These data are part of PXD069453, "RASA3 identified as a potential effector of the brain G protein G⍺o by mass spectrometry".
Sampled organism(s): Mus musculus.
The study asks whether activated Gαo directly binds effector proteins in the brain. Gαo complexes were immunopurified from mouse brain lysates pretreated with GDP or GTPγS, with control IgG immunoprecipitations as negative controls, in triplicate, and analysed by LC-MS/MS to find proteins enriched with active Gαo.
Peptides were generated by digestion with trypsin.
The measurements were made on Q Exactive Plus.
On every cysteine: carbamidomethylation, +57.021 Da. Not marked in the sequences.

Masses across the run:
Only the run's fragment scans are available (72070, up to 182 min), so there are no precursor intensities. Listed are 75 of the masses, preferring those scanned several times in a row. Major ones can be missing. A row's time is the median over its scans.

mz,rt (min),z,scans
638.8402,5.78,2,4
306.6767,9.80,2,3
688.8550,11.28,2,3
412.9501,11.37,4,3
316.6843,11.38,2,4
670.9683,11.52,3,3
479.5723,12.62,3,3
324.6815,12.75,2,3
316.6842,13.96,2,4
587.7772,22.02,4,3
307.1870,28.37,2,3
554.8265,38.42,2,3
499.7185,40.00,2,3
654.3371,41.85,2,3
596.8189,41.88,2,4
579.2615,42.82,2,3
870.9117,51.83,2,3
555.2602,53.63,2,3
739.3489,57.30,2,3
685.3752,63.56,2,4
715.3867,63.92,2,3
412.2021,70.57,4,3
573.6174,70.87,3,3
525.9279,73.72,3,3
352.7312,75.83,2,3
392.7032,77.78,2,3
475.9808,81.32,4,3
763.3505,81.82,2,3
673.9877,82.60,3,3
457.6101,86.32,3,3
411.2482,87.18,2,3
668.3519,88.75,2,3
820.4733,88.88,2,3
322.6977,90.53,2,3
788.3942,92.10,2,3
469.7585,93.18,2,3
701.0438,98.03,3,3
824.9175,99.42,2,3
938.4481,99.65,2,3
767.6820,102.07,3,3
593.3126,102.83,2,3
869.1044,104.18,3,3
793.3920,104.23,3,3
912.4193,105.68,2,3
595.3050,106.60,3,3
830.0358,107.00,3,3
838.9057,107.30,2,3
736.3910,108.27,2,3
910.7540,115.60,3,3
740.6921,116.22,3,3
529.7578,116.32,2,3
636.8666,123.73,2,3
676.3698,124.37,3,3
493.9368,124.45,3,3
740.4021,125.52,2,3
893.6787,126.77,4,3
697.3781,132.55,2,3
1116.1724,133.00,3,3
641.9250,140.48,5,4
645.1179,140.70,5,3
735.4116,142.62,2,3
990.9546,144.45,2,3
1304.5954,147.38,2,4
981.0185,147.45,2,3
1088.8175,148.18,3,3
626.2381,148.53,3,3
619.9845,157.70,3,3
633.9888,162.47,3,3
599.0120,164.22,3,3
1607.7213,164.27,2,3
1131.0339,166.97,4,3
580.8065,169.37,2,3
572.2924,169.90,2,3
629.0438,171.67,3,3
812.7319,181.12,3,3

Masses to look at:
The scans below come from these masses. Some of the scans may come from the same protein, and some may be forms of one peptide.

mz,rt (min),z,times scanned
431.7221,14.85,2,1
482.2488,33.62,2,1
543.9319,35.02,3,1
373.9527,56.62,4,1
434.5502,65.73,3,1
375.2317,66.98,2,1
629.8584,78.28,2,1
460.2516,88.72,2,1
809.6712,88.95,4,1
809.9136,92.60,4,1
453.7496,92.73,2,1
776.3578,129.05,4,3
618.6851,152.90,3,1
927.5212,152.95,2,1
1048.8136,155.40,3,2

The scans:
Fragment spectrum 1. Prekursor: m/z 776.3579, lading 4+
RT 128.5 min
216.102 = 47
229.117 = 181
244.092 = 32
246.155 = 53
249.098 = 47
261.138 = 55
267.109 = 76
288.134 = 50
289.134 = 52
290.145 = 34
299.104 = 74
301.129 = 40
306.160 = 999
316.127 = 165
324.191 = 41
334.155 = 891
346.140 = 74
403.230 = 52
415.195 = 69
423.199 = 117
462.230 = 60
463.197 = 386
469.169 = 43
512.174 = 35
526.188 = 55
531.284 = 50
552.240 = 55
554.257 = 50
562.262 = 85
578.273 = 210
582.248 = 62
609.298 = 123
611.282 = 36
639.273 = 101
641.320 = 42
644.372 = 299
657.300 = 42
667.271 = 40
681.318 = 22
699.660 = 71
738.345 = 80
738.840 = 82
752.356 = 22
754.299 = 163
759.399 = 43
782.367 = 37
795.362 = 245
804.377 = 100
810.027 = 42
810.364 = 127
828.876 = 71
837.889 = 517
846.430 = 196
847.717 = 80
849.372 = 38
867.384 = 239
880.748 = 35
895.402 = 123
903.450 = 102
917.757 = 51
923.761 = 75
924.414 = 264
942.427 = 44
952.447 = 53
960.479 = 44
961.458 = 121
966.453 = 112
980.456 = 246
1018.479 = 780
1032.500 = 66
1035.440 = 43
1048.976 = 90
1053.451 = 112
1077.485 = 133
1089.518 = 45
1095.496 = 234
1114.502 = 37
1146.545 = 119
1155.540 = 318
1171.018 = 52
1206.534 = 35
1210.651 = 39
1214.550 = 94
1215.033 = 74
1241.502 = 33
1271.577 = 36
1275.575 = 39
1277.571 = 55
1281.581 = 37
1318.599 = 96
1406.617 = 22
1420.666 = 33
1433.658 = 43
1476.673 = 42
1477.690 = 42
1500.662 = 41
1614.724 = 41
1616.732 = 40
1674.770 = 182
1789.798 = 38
Interpreted peaks: {"229.117": "internal EV", "249.098": "internal EH-H2O", "267.109": "internal EH", "288.134": "internal WE-CO", "290.145": "y(2)", "301.129": "internal YH", "306.160": "a(2)", "316.127": "internal WE", "334.155": "b(2)", "403.230": "y(3)", "415.195": "internal WEV", "423.199": "internal HGID", "463.197": "b(3)", "469.169": "internal SDEH", "531.284": "y(4)", "562.262": "b(4)", "578.273": "y(10)++", "644.372": "y(5)", "657.300": "internal PTGTYH", "699.660": "y(19)+++", "738.840": "y(13)++", "759.399": "y(6)", "810.027": "y(22)+++", "828.876": "y(15)-H2O++", "837.889": "y(15)++", "846.430": "y(7)", "847.717": "y(23)+++", "880.748": "y(24)+++", "895.402": "y(16)++", "923.761": "y(25)+++", "961.458": "y(8)", "980.456": "y(18)++", "1018.479": "y(9)", "1048.976": "y(19)++", "1155.540": "y(10)", "1171.018": "y(21)++", "1277.571": "b(23)-H2O++", "1318.599": "y(11)", "1476.673": "y(13)", "1674.770": "y(15)", "1789.798": "y(16)"}
Possible identities:
- FWEVISDEHGIDPTGTYHGDSDLQLDR - 99%
From: Tubulin beta-5 chain (Tubb5, P99024)
Another precursor seems to contribute: AFVHWYVGEGMEEGEFSEAR, charge 3, m/z 777.34; its peaks: y(2) 246.155, y(4) 462.230, y(5) 609.298, b(5) 641.320, y(6) 738.345, y(7) 795.362, b(6) 804.377, b(7) 903.450, y(9) 1053.451, b(9) 1089.518, y(11) 1241.502, b(12) 1406.617

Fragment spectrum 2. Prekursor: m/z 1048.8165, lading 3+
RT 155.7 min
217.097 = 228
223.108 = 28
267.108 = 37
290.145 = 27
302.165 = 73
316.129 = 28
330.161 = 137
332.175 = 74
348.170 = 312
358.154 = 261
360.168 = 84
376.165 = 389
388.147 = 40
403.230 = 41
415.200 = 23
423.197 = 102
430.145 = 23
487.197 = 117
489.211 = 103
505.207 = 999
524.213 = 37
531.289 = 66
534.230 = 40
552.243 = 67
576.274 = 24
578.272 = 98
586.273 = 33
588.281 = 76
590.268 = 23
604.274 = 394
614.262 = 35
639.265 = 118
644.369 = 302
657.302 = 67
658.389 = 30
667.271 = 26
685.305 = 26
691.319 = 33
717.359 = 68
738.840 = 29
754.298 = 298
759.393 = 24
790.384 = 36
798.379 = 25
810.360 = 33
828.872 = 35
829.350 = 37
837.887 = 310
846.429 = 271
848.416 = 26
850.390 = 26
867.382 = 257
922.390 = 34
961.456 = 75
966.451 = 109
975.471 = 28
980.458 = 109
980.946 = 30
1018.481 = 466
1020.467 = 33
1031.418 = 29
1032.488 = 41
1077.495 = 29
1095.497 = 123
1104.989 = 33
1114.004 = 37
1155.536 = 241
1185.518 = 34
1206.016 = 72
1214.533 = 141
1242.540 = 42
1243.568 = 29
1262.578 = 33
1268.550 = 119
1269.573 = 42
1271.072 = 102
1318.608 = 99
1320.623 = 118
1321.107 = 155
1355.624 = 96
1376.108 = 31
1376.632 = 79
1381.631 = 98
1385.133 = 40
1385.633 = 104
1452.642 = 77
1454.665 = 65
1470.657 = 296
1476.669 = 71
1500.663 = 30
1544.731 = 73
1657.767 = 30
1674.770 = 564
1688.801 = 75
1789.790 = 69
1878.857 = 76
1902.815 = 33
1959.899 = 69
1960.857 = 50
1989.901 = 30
Against scan 1, the neutral mass is about 42.03 Da heavier. The peaks in common include that scan's y(10)++, y(11), y(13), y(13)++, y(15), y(15)++, y(16) and y(18)++. Shifted by that mass: scan 1's b(4) to 604.274.
Interpreted peaks: {"267.108": "internal EH", "290.145": "y(2)", "316.129": "internal WE", "348.170": "a(2)", "358.154": "b(2)-H2O", "376.165": "b(2)", "403.230": "y(3)", "415.200": "internal WEV", "423.197": "internal HGID", "487.197": "b(3)-H2O", "505.207": "b(3)", "531.289": "y(4)", "578.272": "y(10)++", "604.274": "b(4)", "644.369": "y(5)", "657.302": "internal PTGTYH", "717.359": "b(5)", "738.840": "y(13)++", "759.393": "y(6)", "837.887": "y(15)++", "846.429": "y(7)", "961.456": "y(8)", "980.458": "y(18)++", "1018.481": "y(9)", "1104.989": "y(20)-NH3++", "1155.536": "y(10)", "1185.518": "b(9)", "1206.016": "y(22)-NH3++", "1214.533": "y(22)++", "1242.540": "b(10)", "1271.072": "y(23)++", "1318.608": "y(11)", "1355.624": "b(11)", "1385.133": "y(25)++", "1385.633": "y(25)++ iso1", "1452.642": "b(12)-H2O", "1470.657": "b(12)", "1476.669": "y(13)", "1674.770": "y(15)", "1789.790": "y(16)", "1959.899": "y(18)", "1989.901": "b(17)"}
Possible identities:
- [Acetyl]-FWEVISDEHGIDPTGTYHGDSDLQLDR - 85%
- other - 15%
From: Tubulin beta-5 chain (Tubb5, P99024)

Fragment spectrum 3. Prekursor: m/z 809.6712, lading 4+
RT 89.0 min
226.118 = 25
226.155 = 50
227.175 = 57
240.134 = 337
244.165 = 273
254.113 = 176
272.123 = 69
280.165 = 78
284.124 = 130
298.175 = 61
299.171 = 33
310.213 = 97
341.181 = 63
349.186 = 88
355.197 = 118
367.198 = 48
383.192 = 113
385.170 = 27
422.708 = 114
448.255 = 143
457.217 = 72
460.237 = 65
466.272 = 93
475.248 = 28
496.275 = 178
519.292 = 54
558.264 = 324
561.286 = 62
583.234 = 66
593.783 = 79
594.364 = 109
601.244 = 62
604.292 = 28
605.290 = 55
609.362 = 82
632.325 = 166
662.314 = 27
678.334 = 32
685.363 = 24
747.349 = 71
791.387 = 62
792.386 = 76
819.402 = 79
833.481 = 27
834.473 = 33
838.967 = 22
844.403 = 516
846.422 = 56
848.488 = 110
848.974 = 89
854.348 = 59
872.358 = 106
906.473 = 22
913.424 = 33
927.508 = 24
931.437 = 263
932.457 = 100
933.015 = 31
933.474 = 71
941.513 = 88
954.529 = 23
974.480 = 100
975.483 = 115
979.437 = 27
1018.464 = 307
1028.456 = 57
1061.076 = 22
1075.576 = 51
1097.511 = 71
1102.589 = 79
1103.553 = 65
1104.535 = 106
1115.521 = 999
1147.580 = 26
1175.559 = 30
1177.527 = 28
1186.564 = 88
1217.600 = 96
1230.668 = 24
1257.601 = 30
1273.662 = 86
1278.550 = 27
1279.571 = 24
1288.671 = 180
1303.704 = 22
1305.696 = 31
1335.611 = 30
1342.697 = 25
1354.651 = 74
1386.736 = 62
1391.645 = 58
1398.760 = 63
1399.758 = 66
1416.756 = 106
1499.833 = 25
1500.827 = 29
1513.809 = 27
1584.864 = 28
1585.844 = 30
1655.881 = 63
Interpreted peaks: {"226.155": "y(2)-H2O", "227.175": "internal LL", "240.134": "internal PAA", "244.165": "y(2)", "254.113": "internal PSS-H2O", "272.123": "internal PSS", "280.165": "internal PTV-H2O", "284.124": "b(3)", "298.175": "internal PTV", "310.213": "internal PVL", "355.197": "y(3)-H2O", "367.198": "internal PAPT", "383.192": "b(4)", "385.170": "internal PDAT", "422.708": "y(8)++", "457.217": "y(9)-H2O++", "460.237": "y(4)", "496.275": "b(5)", "558.264": "y(11)++", "561.286": "y(5)", "593.783": "y(12)++", "601.244": "internal PDATSE", "609.362": "b(6)", "632.325": "y(6)", "747.349": "y(7)", "844.403": "y(8)", "913.424": "y(9)-H2O", "931.437": "y(9)", "941.513": "b(18)++", "1018.464": "y(10)", "1061.076": "b(21)++", "1097.511": "y(11)-H2O", "1115.521": "y(11)", "1186.564": "y(12)", "1257.601": "y(13)", "1288.671": "b(12)", "1354.651": "y(14)", "1398.760": "b(13)-H2O", "1399.758": "b(13)-H2O iso1", "1416.756": "b(13)", "1513.809": "b(14)", "1584.864": "b(15)"}
Possible identities:
- ADPVLLNNHSNLKPAPTVPAAPSSPDATSEPK - 99%
From: Cell cycle exit and neuronal differentiation protein 1 (Cend1, Q9JKC6)

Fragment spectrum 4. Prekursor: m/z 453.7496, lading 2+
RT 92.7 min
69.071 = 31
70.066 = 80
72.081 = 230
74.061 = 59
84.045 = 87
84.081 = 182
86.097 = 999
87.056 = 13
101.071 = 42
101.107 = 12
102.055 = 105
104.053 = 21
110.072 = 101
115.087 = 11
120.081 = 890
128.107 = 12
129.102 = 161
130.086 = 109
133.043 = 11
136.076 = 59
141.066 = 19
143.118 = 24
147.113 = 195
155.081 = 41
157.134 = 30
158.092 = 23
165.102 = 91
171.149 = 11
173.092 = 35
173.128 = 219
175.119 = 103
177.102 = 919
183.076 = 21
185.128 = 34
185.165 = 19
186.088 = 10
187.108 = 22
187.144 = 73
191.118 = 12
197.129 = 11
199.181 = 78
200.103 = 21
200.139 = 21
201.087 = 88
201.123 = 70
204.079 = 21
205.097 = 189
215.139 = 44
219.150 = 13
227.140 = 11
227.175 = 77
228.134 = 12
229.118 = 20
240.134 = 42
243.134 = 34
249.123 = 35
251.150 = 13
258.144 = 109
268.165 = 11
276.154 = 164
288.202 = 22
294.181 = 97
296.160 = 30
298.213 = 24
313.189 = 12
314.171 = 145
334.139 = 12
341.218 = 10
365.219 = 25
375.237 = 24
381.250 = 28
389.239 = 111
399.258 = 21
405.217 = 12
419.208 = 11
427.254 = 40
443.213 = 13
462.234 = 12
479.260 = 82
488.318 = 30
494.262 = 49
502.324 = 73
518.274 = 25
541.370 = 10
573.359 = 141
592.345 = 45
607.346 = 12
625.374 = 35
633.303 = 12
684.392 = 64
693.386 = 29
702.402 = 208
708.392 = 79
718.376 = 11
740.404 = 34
Interpreted peaks: {"84.045": "immonium E-H2O", "84.081": "immonium K-NH3", "86.097": "immonium L/I", "101.107": "immonium K", "102.055": "immonium E", "120.081": "immonium F", "129.102": "y(1)-H2O", "130.086": "y(1)-NH3", "147.113": "y(1)", "157.134": "internal AL-CO", "173.092": "internal EA-CO", "177.102": "a(2)", "183.076": "internal EA-H2O", "185.128": "internal AL", "199.181": "internal LI-CO", "201.087": "internal EA", "205.097": "b(2)", "215.139": "internal IE-CO", "227.175": "internal LI", "243.134": "internal IE", "258.144": "y(2)-H2O", "276.154": "y(2)", "296.160": "internal EAL-H2O", "298.213": "internal ALI", "314.171": "internal EAL", "334.139": "b(3)", "389.239": "y(3)", "427.254": "internal EALI", "502.324": "y(4)", "573.359": "y(5)", "684.392": "y(6)-H2O", "702.402": "y(6)"}
Possible identities:
- GFEALIEK - 99%
From: Phosphatidylinositol-3-phosphate phosphatase MTMR1 (Mtmr1, Q9Z2C4)

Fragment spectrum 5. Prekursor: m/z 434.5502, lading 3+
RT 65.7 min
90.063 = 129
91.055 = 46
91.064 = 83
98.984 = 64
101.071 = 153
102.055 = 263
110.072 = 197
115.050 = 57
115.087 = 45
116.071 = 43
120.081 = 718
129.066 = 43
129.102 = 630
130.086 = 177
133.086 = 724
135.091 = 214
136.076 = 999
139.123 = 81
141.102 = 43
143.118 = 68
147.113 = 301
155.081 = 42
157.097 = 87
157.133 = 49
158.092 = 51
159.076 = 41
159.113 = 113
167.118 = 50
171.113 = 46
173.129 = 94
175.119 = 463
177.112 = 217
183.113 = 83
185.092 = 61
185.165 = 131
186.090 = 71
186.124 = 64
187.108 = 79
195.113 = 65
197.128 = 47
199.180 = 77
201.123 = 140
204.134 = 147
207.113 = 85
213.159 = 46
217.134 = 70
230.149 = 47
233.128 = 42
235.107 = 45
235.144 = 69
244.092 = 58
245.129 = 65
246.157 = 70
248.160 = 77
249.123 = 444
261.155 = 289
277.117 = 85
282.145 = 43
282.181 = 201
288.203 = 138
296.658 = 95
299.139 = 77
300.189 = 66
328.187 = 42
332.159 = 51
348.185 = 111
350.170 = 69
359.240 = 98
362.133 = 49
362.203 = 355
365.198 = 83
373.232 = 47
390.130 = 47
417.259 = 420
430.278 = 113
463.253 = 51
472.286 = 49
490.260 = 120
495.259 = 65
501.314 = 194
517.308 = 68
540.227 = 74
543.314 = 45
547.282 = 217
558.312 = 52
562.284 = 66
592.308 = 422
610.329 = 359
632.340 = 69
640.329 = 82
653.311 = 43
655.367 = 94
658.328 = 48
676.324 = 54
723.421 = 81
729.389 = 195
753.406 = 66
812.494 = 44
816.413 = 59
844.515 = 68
Interpreted peaks: {"102.055": "immonium E", "129.102": "y(1)-H2O", "130.086": "y(1)-NH3", "136.076": "immonium Y", "147.113": "y(1)", "173.129": "a(2)", "183.113": "b(2)-H2O", "186.124": "y(2)-H2O", "187.108": "y(2)-NH3", "201.123": "b(2)", "204.134": "y(2)", "261.155": "y(3)", "282.181": "b(3)-H2O", "300.189": "b(3)", "332.159": "internal SVY-H2O", "350.170": "internal SVY", "362.203": "y(4)", "463.253": "b(4)", "562.284": "y(6)", "676.324": "y(7)"}
Possible identities:
- ISVYYNEATGGK - 99%
From: Tubulin beta-5 chain (Tubb5, P99024)

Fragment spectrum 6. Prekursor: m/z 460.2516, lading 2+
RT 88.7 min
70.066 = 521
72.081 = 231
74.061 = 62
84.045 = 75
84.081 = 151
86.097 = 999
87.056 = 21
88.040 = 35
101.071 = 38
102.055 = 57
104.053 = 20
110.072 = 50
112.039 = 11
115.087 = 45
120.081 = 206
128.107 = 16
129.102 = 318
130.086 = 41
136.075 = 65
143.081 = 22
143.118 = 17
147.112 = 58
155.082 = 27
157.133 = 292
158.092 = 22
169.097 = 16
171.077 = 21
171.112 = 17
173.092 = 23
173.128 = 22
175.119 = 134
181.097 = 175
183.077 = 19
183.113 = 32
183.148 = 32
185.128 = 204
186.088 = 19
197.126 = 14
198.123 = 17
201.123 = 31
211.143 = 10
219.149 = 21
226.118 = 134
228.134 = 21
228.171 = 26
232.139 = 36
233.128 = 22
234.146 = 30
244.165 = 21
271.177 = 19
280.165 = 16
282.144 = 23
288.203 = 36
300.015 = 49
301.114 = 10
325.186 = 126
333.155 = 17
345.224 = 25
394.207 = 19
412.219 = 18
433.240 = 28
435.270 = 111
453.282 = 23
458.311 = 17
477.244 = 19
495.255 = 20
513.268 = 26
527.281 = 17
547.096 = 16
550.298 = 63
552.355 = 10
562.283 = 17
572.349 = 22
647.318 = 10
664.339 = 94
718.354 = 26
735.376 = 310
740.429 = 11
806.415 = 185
Interpreted peaks: {"86.097": "immonium L/I", "87.056": "immonium N", "88.040": "immonium D", "115.087": "internal AA-CO", "120.081": "immonium F", "143.081": "internal AA", "157.133": "a(2)", "158.092": "y(1)-NH3", "175.119": "y(1)", "185.128": "b(2)", "186.088": "internal AN", "228.171": "a(3)", "271.177": "y(2)-NH3", "288.203": "y(2)", "301.114": "internal AND", "435.270": "y(3)", "550.298": "y(4)", "647.318": "y(5)-NH3", "664.339": "y(5)", "718.354": "y(6)-NH3", "735.376": "y(6)", "806.415": "y(7)"}
Possible identities:
- LAANDFLR - 99%
From: Mitochondrial glutamate carrier 2 (Slc25a18, Q9DB41)

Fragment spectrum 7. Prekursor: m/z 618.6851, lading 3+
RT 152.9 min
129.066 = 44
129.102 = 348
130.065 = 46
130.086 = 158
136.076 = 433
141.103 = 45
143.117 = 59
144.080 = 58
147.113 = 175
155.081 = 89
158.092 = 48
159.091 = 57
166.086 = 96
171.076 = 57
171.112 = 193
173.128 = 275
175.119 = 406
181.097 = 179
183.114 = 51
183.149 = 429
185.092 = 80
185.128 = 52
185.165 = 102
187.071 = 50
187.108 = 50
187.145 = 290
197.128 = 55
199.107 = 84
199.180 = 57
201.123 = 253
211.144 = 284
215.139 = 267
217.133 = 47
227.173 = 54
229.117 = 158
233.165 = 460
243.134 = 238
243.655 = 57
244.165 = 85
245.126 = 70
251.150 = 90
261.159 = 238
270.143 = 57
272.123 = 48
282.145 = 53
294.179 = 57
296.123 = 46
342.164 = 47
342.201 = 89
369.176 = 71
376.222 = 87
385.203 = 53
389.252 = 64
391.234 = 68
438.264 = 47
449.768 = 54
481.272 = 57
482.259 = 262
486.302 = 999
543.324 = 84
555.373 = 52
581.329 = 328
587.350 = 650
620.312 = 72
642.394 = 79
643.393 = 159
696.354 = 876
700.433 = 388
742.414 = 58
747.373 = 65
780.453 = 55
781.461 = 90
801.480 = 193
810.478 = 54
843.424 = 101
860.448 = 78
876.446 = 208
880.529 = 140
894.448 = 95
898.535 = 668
Interpreted peaks: {"158.092": "y(1)-NH3", "175.119": "y(1)", "233.165": "a(2)", "243.655": "y(4)++", "261.159": "b(2)", "272.123": "internal PSS", "282.145": "internal PPS", "294.179": "y(5)++", "369.176": "internal PPSS", "389.252": "y(3)", "449.768": "y(8)++", "482.259": "internal PPSSL", "486.302": "y(4)", "581.329": "internal PPSSLV", "587.350": "y(5)", "700.433": "y(6)", "742.414": "b(7)", "801.480": "y(7)", "880.529": "y(8)-H2O", "898.535": "y(8)"}
Possible identities:
- LFPPSSLVDPTLTPLTR - 99%
From: Regulating synaptic membrane exocytosis protein 1 (Rims1, Q99NE5)

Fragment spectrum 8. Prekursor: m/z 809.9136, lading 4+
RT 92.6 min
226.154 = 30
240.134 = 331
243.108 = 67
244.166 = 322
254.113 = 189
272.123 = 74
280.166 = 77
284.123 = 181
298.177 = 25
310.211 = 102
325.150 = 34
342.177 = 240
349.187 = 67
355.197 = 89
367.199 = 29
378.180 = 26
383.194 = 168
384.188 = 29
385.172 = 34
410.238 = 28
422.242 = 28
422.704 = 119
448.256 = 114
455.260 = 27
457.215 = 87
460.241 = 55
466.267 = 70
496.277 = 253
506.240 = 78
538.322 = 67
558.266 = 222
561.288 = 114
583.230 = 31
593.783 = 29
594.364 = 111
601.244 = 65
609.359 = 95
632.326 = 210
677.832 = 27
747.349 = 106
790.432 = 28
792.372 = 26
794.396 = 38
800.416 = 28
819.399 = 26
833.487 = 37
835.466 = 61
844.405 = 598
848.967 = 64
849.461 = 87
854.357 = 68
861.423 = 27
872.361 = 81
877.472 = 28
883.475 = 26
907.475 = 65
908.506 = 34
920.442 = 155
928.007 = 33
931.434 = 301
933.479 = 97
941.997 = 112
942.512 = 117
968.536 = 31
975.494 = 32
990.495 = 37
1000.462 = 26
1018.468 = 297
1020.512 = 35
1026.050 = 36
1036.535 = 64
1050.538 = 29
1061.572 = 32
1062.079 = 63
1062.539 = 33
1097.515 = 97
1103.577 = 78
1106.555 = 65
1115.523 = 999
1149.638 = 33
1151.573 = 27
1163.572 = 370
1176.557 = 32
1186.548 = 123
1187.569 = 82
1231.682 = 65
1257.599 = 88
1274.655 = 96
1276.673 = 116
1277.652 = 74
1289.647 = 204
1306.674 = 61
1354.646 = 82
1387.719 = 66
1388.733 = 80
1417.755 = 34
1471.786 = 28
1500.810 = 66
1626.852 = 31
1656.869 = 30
Interpreted peaks: {"226.154": "y(2)-H2O", "240.134": "internal PAA", "244.166": "y(2)", "254.113": "internal PSS-H2O", "272.123": "internal PSS", "280.166": "internal PTV-H2O", "284.123": "b(3)", "298.177": "internal PTV", "310.211": "internal PVL", "355.197": "y(3)-H2O", "367.199": "internal PAPT", "383.194": "b(4)", "385.172": "internal PDAT", "422.704": "y(8)++", "457.215": "y(9)-H2O++", "460.241": "y(4)", "466.267": "internal PAPTV", "496.277": "b(5)", "558.266": "y(11)++", "561.288": "y(5)", "593.783": "y(12)++", "601.244": "internal PDATSE", "609.359": "b(6)", "632.326": "y(6)", "677.832": "y(14)++", "747.349": "y(7)", "800.416": "y(24)+++", "844.405": "y(8)", "883.475": "b(17)-H2O++", "931.434": "y(9)", "933.479": "b(18)-NH3++", "941.997": "b(18)++", "975.494": "b(9)", "1000.462": "y(10)-H2O", "1018.468": "y(10)", "1026.050": "b(20)++", "1061.572": "b(21)++", "1062.079": "b(21)++ iso1", "1062.539": "b(10)", "1097.515": "y(11)-H2O", "1115.523": "y(11)", "1176.557": "b(11)", "1186.548": "y(12)", "1257.599": "y(13)", "1289.647": "b(12)", "1354.646": "y(14)", "1417.755": "b(13)"}
Possible identities:
- ADPVLLNN[Deamidated]HSNLKPAPTVPAAPSSPDATSEPK - 45%
- ADPVLLN[Deamidated]NHSNLKPAPTVPAAPSSPDATSEPK - 45%
- ADPVLLNNHSN[Deamidated]LKPAPTVPAAPSSPDATSEPK - 5%
Too few site-determining ions to place the modification firmly.
From: Cell cycle exit and neuronal differentiation protein 1 (Cend1, Q9JKC6)

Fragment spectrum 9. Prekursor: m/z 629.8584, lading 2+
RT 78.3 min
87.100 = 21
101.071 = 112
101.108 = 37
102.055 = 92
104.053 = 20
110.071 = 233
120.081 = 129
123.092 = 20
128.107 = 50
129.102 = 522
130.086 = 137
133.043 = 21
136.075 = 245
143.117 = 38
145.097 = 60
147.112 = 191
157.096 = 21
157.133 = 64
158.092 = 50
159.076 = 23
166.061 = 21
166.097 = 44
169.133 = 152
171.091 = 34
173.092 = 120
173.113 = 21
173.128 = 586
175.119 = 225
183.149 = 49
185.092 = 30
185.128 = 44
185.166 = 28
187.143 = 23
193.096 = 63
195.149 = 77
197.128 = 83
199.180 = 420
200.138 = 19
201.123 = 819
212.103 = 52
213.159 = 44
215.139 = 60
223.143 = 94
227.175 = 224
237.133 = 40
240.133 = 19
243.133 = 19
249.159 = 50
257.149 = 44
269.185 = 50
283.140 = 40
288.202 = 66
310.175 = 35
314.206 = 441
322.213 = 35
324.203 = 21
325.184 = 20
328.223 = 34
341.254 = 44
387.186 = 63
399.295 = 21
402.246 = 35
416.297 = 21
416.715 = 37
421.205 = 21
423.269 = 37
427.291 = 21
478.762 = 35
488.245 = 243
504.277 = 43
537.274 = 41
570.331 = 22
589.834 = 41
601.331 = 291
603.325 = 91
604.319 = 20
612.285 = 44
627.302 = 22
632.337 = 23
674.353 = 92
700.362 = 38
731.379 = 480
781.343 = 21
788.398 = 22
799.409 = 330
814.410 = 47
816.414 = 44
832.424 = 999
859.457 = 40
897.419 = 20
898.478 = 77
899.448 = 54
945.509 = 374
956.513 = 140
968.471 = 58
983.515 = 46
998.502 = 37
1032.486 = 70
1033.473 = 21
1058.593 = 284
Interpreted peaks: {"158.092": "y(1)-NH3", "159.076": "internal TG", "173.128": "a(2)", "175.119": "y(1)", "185.166": "internal VL-CO", "187.143": "internal IT-CO", "197.128": "internal IT-H2O", "199.180": "internal LI-CO", "201.123": "b(2)", "213.159": "internal VL", "215.139": "internal IT", "227.175": "internal LI", "314.206": "b(3)", "328.223": "internal LIT", "399.295": "a(4)", "402.246": "y(4)", "416.715": "y(9)++", "427.291": "b(4)", "570.331": "y(12)-H2O++", "603.325": "y(6)", "674.353": "y(7)", "731.379": "y(8)", "814.410": "y(9)-H2O", "832.424": "y(9)", "945.509": "y(10)", "1058.593": "y(11)"}
Possible identities:
- TVLITGANSGLGR - 98%
From: Retinol dehydrogenase 14 (Rdh14, Q9ERI6)

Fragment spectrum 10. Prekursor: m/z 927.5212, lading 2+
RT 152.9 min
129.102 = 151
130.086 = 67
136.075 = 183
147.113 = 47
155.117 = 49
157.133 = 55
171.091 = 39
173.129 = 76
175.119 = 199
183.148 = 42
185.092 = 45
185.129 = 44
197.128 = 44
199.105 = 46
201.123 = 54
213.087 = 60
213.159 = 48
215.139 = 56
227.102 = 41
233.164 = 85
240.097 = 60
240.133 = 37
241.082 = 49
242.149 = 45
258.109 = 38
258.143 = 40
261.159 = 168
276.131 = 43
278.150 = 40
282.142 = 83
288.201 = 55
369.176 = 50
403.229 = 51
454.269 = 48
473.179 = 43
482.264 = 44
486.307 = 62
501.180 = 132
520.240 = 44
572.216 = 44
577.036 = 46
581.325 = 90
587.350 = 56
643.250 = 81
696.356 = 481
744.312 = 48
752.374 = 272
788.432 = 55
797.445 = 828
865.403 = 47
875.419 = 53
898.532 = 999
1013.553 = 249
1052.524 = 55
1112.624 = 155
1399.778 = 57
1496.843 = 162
The same neutral mass as scan 7, in a different charge state and at about the same time. The peaks in common include scan 7's b(2), y(1), y(4), y(5) and y(8).
Interpreted peaks: {"173.129": "internal SL-CO", "175.119": "y(1)", "185.092": "internal PS", "197.128": "internal TL-H2O", "199.105": "internal PT", "201.123": "internal SL", "213.087": "internal DP", "213.159": "internal LV", "215.139": "internal TL", "233.164": "a(2)", "261.159": "b(2)", "282.142": "internal PPS", "369.176": "internal PPSS", "486.307": "y(4)", "581.325": "internal PPSSLV", "587.350": "y(5)", "788.432": "y(15)-H2O++", "797.445": "y(15)++", "898.532": "y(8)", "1013.553": "y(9)", "1112.624": "y(10)", "1399.778": "y(13)", "1496.843": "y(14)"}
Possible identities:
- LFPPSSLVDPTLTPLTR - 99%
From: Regulating synaptic membrane exocytosis protein 1 (Rims1, Q99NE5)

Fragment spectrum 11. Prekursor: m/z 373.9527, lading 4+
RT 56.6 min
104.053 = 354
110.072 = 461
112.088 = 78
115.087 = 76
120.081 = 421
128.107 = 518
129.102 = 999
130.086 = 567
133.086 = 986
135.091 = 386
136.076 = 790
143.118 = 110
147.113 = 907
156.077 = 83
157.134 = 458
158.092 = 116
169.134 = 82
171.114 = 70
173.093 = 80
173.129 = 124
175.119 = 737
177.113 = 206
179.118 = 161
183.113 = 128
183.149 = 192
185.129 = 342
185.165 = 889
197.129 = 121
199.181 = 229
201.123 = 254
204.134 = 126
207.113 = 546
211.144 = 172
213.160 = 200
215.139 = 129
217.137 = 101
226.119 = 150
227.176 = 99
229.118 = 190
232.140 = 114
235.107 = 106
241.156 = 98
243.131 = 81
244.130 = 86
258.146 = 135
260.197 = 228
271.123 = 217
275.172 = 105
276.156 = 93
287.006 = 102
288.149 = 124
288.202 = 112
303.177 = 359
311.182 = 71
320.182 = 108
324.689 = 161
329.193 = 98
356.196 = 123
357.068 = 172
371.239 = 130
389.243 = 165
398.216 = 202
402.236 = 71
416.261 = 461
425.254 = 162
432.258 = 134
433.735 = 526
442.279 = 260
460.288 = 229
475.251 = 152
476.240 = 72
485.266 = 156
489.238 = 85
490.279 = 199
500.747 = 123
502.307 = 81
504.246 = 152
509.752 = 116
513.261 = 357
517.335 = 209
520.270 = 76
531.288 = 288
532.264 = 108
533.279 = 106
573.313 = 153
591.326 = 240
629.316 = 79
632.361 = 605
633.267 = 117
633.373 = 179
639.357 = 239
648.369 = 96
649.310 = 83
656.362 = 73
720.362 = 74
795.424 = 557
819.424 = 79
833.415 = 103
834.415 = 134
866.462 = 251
Interpreted peaks: {"104.053": "immonium M", "110.072": "immonium H", "112.088": "immonium R-NH3", "129.102": "y(1)-H2O", "130.086": "y(1)-NH3", "147.113": "y(1)", "260.197": "y(2)", "271.123": "b(2)-NH3", "288.149": "b(2)", "320.182": "y(5)++", "425.254": "y(7)++", "485.266": "a(4)", "513.261": "b(4)", "639.357": "y(5)"}
Possible identities:
- MRPQMPIHQNLK - 99%
From: Phosphatidylinositol-3-phosphate phosphatase MTMR1 (Mtmr1, Q9Z2C4)

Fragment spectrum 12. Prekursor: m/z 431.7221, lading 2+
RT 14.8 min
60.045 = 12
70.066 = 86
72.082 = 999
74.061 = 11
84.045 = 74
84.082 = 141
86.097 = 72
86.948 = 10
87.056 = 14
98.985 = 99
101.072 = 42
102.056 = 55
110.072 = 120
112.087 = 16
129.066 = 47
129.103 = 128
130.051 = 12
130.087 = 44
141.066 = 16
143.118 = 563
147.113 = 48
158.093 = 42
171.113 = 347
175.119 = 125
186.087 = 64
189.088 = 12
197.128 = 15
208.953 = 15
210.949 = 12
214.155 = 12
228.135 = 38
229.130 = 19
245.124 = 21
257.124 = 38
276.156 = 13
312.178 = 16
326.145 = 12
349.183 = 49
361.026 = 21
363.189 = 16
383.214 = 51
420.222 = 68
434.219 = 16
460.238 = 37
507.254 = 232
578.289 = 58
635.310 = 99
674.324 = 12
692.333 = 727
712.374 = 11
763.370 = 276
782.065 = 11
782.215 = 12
Interpreted peaks: {"60.045": "immonium S", "72.082": "immonium V", "101.072": "internal AG-CO", "112.087": "immonium R-NH3", "129.066": "internal AG", "143.118": "a(2)", "158.093": "y(1)-NH3", "171.113": "b(2)", "175.119": "y(1)", "186.087": "internal AGG", "228.135": "b(3)", "245.124": "y(2)-NH3", "257.124": "internal AGGA", "349.183": "y(3)", "420.222": "y(4)", "507.254": "y(5)", "578.289": "y(6)", "635.310": "y(7)", "674.324": "y(8)-H2O", "692.333": "y(8)", "763.370": "y(9)"}
Possible identities:
- VAGGASASSR - 99%
From: Phosphatidylinositol-3-phosphate phosphatase MTMR1 (Mtmr1, Q9Z2C4)

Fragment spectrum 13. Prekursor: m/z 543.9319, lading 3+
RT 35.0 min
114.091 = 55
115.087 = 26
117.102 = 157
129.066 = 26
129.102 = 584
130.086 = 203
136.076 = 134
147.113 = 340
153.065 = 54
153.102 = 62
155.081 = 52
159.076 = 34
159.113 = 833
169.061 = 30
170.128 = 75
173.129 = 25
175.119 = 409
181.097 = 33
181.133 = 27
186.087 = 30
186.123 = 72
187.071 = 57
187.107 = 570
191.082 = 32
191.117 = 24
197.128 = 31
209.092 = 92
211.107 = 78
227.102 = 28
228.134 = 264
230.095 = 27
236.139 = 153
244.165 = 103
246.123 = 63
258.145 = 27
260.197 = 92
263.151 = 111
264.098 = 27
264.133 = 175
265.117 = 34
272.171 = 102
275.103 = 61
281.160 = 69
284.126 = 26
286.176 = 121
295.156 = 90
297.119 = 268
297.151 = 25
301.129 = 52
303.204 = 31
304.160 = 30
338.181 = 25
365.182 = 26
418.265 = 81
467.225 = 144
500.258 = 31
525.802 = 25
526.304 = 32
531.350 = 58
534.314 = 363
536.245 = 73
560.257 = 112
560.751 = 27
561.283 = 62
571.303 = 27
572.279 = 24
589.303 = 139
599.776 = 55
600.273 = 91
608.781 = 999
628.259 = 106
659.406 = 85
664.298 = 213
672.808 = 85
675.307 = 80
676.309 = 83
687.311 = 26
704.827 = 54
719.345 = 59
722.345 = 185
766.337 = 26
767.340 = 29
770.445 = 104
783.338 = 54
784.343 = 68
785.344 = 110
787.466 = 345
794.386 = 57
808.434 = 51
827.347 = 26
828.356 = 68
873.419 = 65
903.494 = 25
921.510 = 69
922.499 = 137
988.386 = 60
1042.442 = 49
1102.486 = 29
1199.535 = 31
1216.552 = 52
Interpreted peaks: {"159.113": "a(2)", "175.119": "y(1)", "187.107": "b(2)", "286.176": "b(3)", "295.156": "y(4)++", "304.160": "y(2)", "467.225": "y(8)++", "560.257": "y(10)++", "572.279": "y(4)-NH3", "589.303": "y(4)", "599.776": "y(11)-H2O++", "600.273": "y(11)-NH3++", "608.781": "y(11)++", "664.298": "y(12)-NH3++", "672.808": "y(12)++", "687.311": "y(5)-NH3", "722.345": "y(13)++", "1199.535": "y(11)-NH3", "1216.552": "y(11)"}
Possible identities:
- SVVQPGEGTADERER - 99%
From: Regulating synaptic membrane exocytosis protein 1 (Rims1, Q99NE5)

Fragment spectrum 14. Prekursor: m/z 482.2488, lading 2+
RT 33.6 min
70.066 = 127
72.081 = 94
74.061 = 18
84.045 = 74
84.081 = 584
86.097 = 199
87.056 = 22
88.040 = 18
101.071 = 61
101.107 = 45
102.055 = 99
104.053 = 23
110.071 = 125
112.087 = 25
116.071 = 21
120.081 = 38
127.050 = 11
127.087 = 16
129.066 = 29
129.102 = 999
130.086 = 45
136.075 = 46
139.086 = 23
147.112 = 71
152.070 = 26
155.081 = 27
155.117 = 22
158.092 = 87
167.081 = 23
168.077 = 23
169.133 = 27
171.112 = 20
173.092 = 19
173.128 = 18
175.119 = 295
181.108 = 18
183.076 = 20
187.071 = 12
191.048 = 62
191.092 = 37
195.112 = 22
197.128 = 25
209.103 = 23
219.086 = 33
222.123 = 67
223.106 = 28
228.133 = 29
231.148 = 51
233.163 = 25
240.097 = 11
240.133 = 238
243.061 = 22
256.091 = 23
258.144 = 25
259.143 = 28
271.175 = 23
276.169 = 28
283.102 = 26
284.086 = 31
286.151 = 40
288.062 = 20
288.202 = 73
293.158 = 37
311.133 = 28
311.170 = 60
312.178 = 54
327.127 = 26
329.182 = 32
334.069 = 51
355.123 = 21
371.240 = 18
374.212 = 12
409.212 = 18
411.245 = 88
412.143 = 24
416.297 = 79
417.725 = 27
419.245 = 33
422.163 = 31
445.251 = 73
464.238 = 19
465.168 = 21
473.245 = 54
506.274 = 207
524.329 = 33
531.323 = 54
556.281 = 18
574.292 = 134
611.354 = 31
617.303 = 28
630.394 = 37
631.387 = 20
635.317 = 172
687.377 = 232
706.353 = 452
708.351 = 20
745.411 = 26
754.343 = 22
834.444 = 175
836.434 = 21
Interpreted peaks: {"84.045": "immonium E-H2O", "84.081": "immonium K-NH3", "86.097": "immonium L/I", "101.107": "immonium K", "102.055": "a(1)", "104.053": "immonium M", "112.087": "immonium R-NH3", "158.092": "y(1)-NH3", "175.119": "y(1)", "240.133": "b(2)-H2O", "258.144": "b(2)", "271.175": "y(2)-NH3", "288.202": "y(2)", "311.170": "b(3)-H2O", "329.182": "b(3)", "409.212": "y(7)-NH3++", "417.725": "y(7)++", "419.245": "y(3)", "473.245": "precursor-H2O++", "506.274": "y(4)", "617.303": "y(5)-H2O", "635.317": "y(5)", "706.353": "y(6)", "834.444": "y(7)"}
Possible identities:
- EKAESMLR - 99%
From: a variant or close relative of Regulating synaptic membrane exocytosis protein 1 (Rims1, Q99NE5)

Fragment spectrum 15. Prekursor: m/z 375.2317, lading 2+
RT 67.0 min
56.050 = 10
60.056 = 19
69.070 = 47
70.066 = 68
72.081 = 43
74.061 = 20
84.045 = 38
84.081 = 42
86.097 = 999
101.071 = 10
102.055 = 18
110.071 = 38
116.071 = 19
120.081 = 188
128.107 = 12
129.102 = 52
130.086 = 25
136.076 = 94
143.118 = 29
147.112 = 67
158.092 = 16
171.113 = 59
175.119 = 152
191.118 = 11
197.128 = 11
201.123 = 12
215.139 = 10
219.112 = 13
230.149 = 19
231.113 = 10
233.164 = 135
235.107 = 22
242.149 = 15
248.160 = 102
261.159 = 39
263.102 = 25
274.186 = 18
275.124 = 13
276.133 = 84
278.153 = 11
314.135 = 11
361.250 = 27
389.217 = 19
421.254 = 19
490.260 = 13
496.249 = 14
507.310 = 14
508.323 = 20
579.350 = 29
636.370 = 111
Interpreted peaks: {"74.061": "immonium T", "84.081": "immonium K-NH3", "86.097": "immonium L/I", "120.081": "immonium F", "129.102": "y(1)-H2O", "130.086": "y(1)-NH3", "143.118": "a(2)", "147.112": "y(1)", "171.113": "b(2)", "191.118": "internal AF-CO", "197.128": "internal IT-H2O", "215.139": "internal IT", "219.112": "internal AF", "230.149": "y(2)-H2O", "233.164": "internal FI-CO", "242.149": "b(3)", "248.160": "y(2)", "261.159": "internal FI", "276.133": "internal GAF", "389.217": "b(4)", "579.350": "y(5)", "636.370": "y(6)"}
Possible identities:
- LGAFITK - 99%
From: Regulating synaptic membrane exocytosis protein 1 (Rims1, Q99NE5)

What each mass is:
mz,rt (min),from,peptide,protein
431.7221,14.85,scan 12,VAGGASASSR,Mtmr1
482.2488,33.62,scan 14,EKAESMLR,a variant or close relative of Rims1
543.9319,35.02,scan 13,SVVQPGEGTADERER,Rims1
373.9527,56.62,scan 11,MRPQMPIHQNLK,Mtmr1
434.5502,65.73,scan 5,ISVYYNEATGGK,Tubb5
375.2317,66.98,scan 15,LGAFITK,Rims1
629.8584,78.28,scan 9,TVLITGANSGLGR,Rdh14
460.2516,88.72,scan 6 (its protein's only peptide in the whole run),LAANDFLR,Slc25a18 (rests on one peptide)
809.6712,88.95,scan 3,ADPVLLNNHSNLKPAPTVPAAPSSPDATSEPK,Cend1
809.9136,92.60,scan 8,ADPVLLNN[Deamidated]HSNLKPAPTVPAAPSSPDATSEPK (site uncertain),Cend1
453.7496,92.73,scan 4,GFEALIEK,Mtmr1
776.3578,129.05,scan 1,FWEVISDEHGIDPTGTYHGDSDLQLDR,Tubb5
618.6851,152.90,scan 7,LFPPSSLVDPTLTPLTR,Rims1
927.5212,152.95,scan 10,LFPPSSLVDPTLTPLTR,Rims1
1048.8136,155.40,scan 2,[Acetyl]-FWEVISDEHGIDPTGTYHGDSDLQLDR,Tubb5

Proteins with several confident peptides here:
- Scans 1, 2 and 5: 2 peptides of Tubulin beta-5 chain (Tubb5, P99024). These scans cover residues 20-58 of its 444 residues.
- Scans 4, 11 and 12: 3 peptides of Phosphatidylinositol-3-phosphate phosphatase MTMR1 (Mtmr1, Q9Z2C4). These scans cover residues 35-44, 469-476 and 612-623 of its 669 residues.
- Scans 7, 10, 13, 14 and 15: 4 peptides of Regulating synaptic membrane exocytosis protein 1 (Rims1, Q99NE5) or of its close relatives.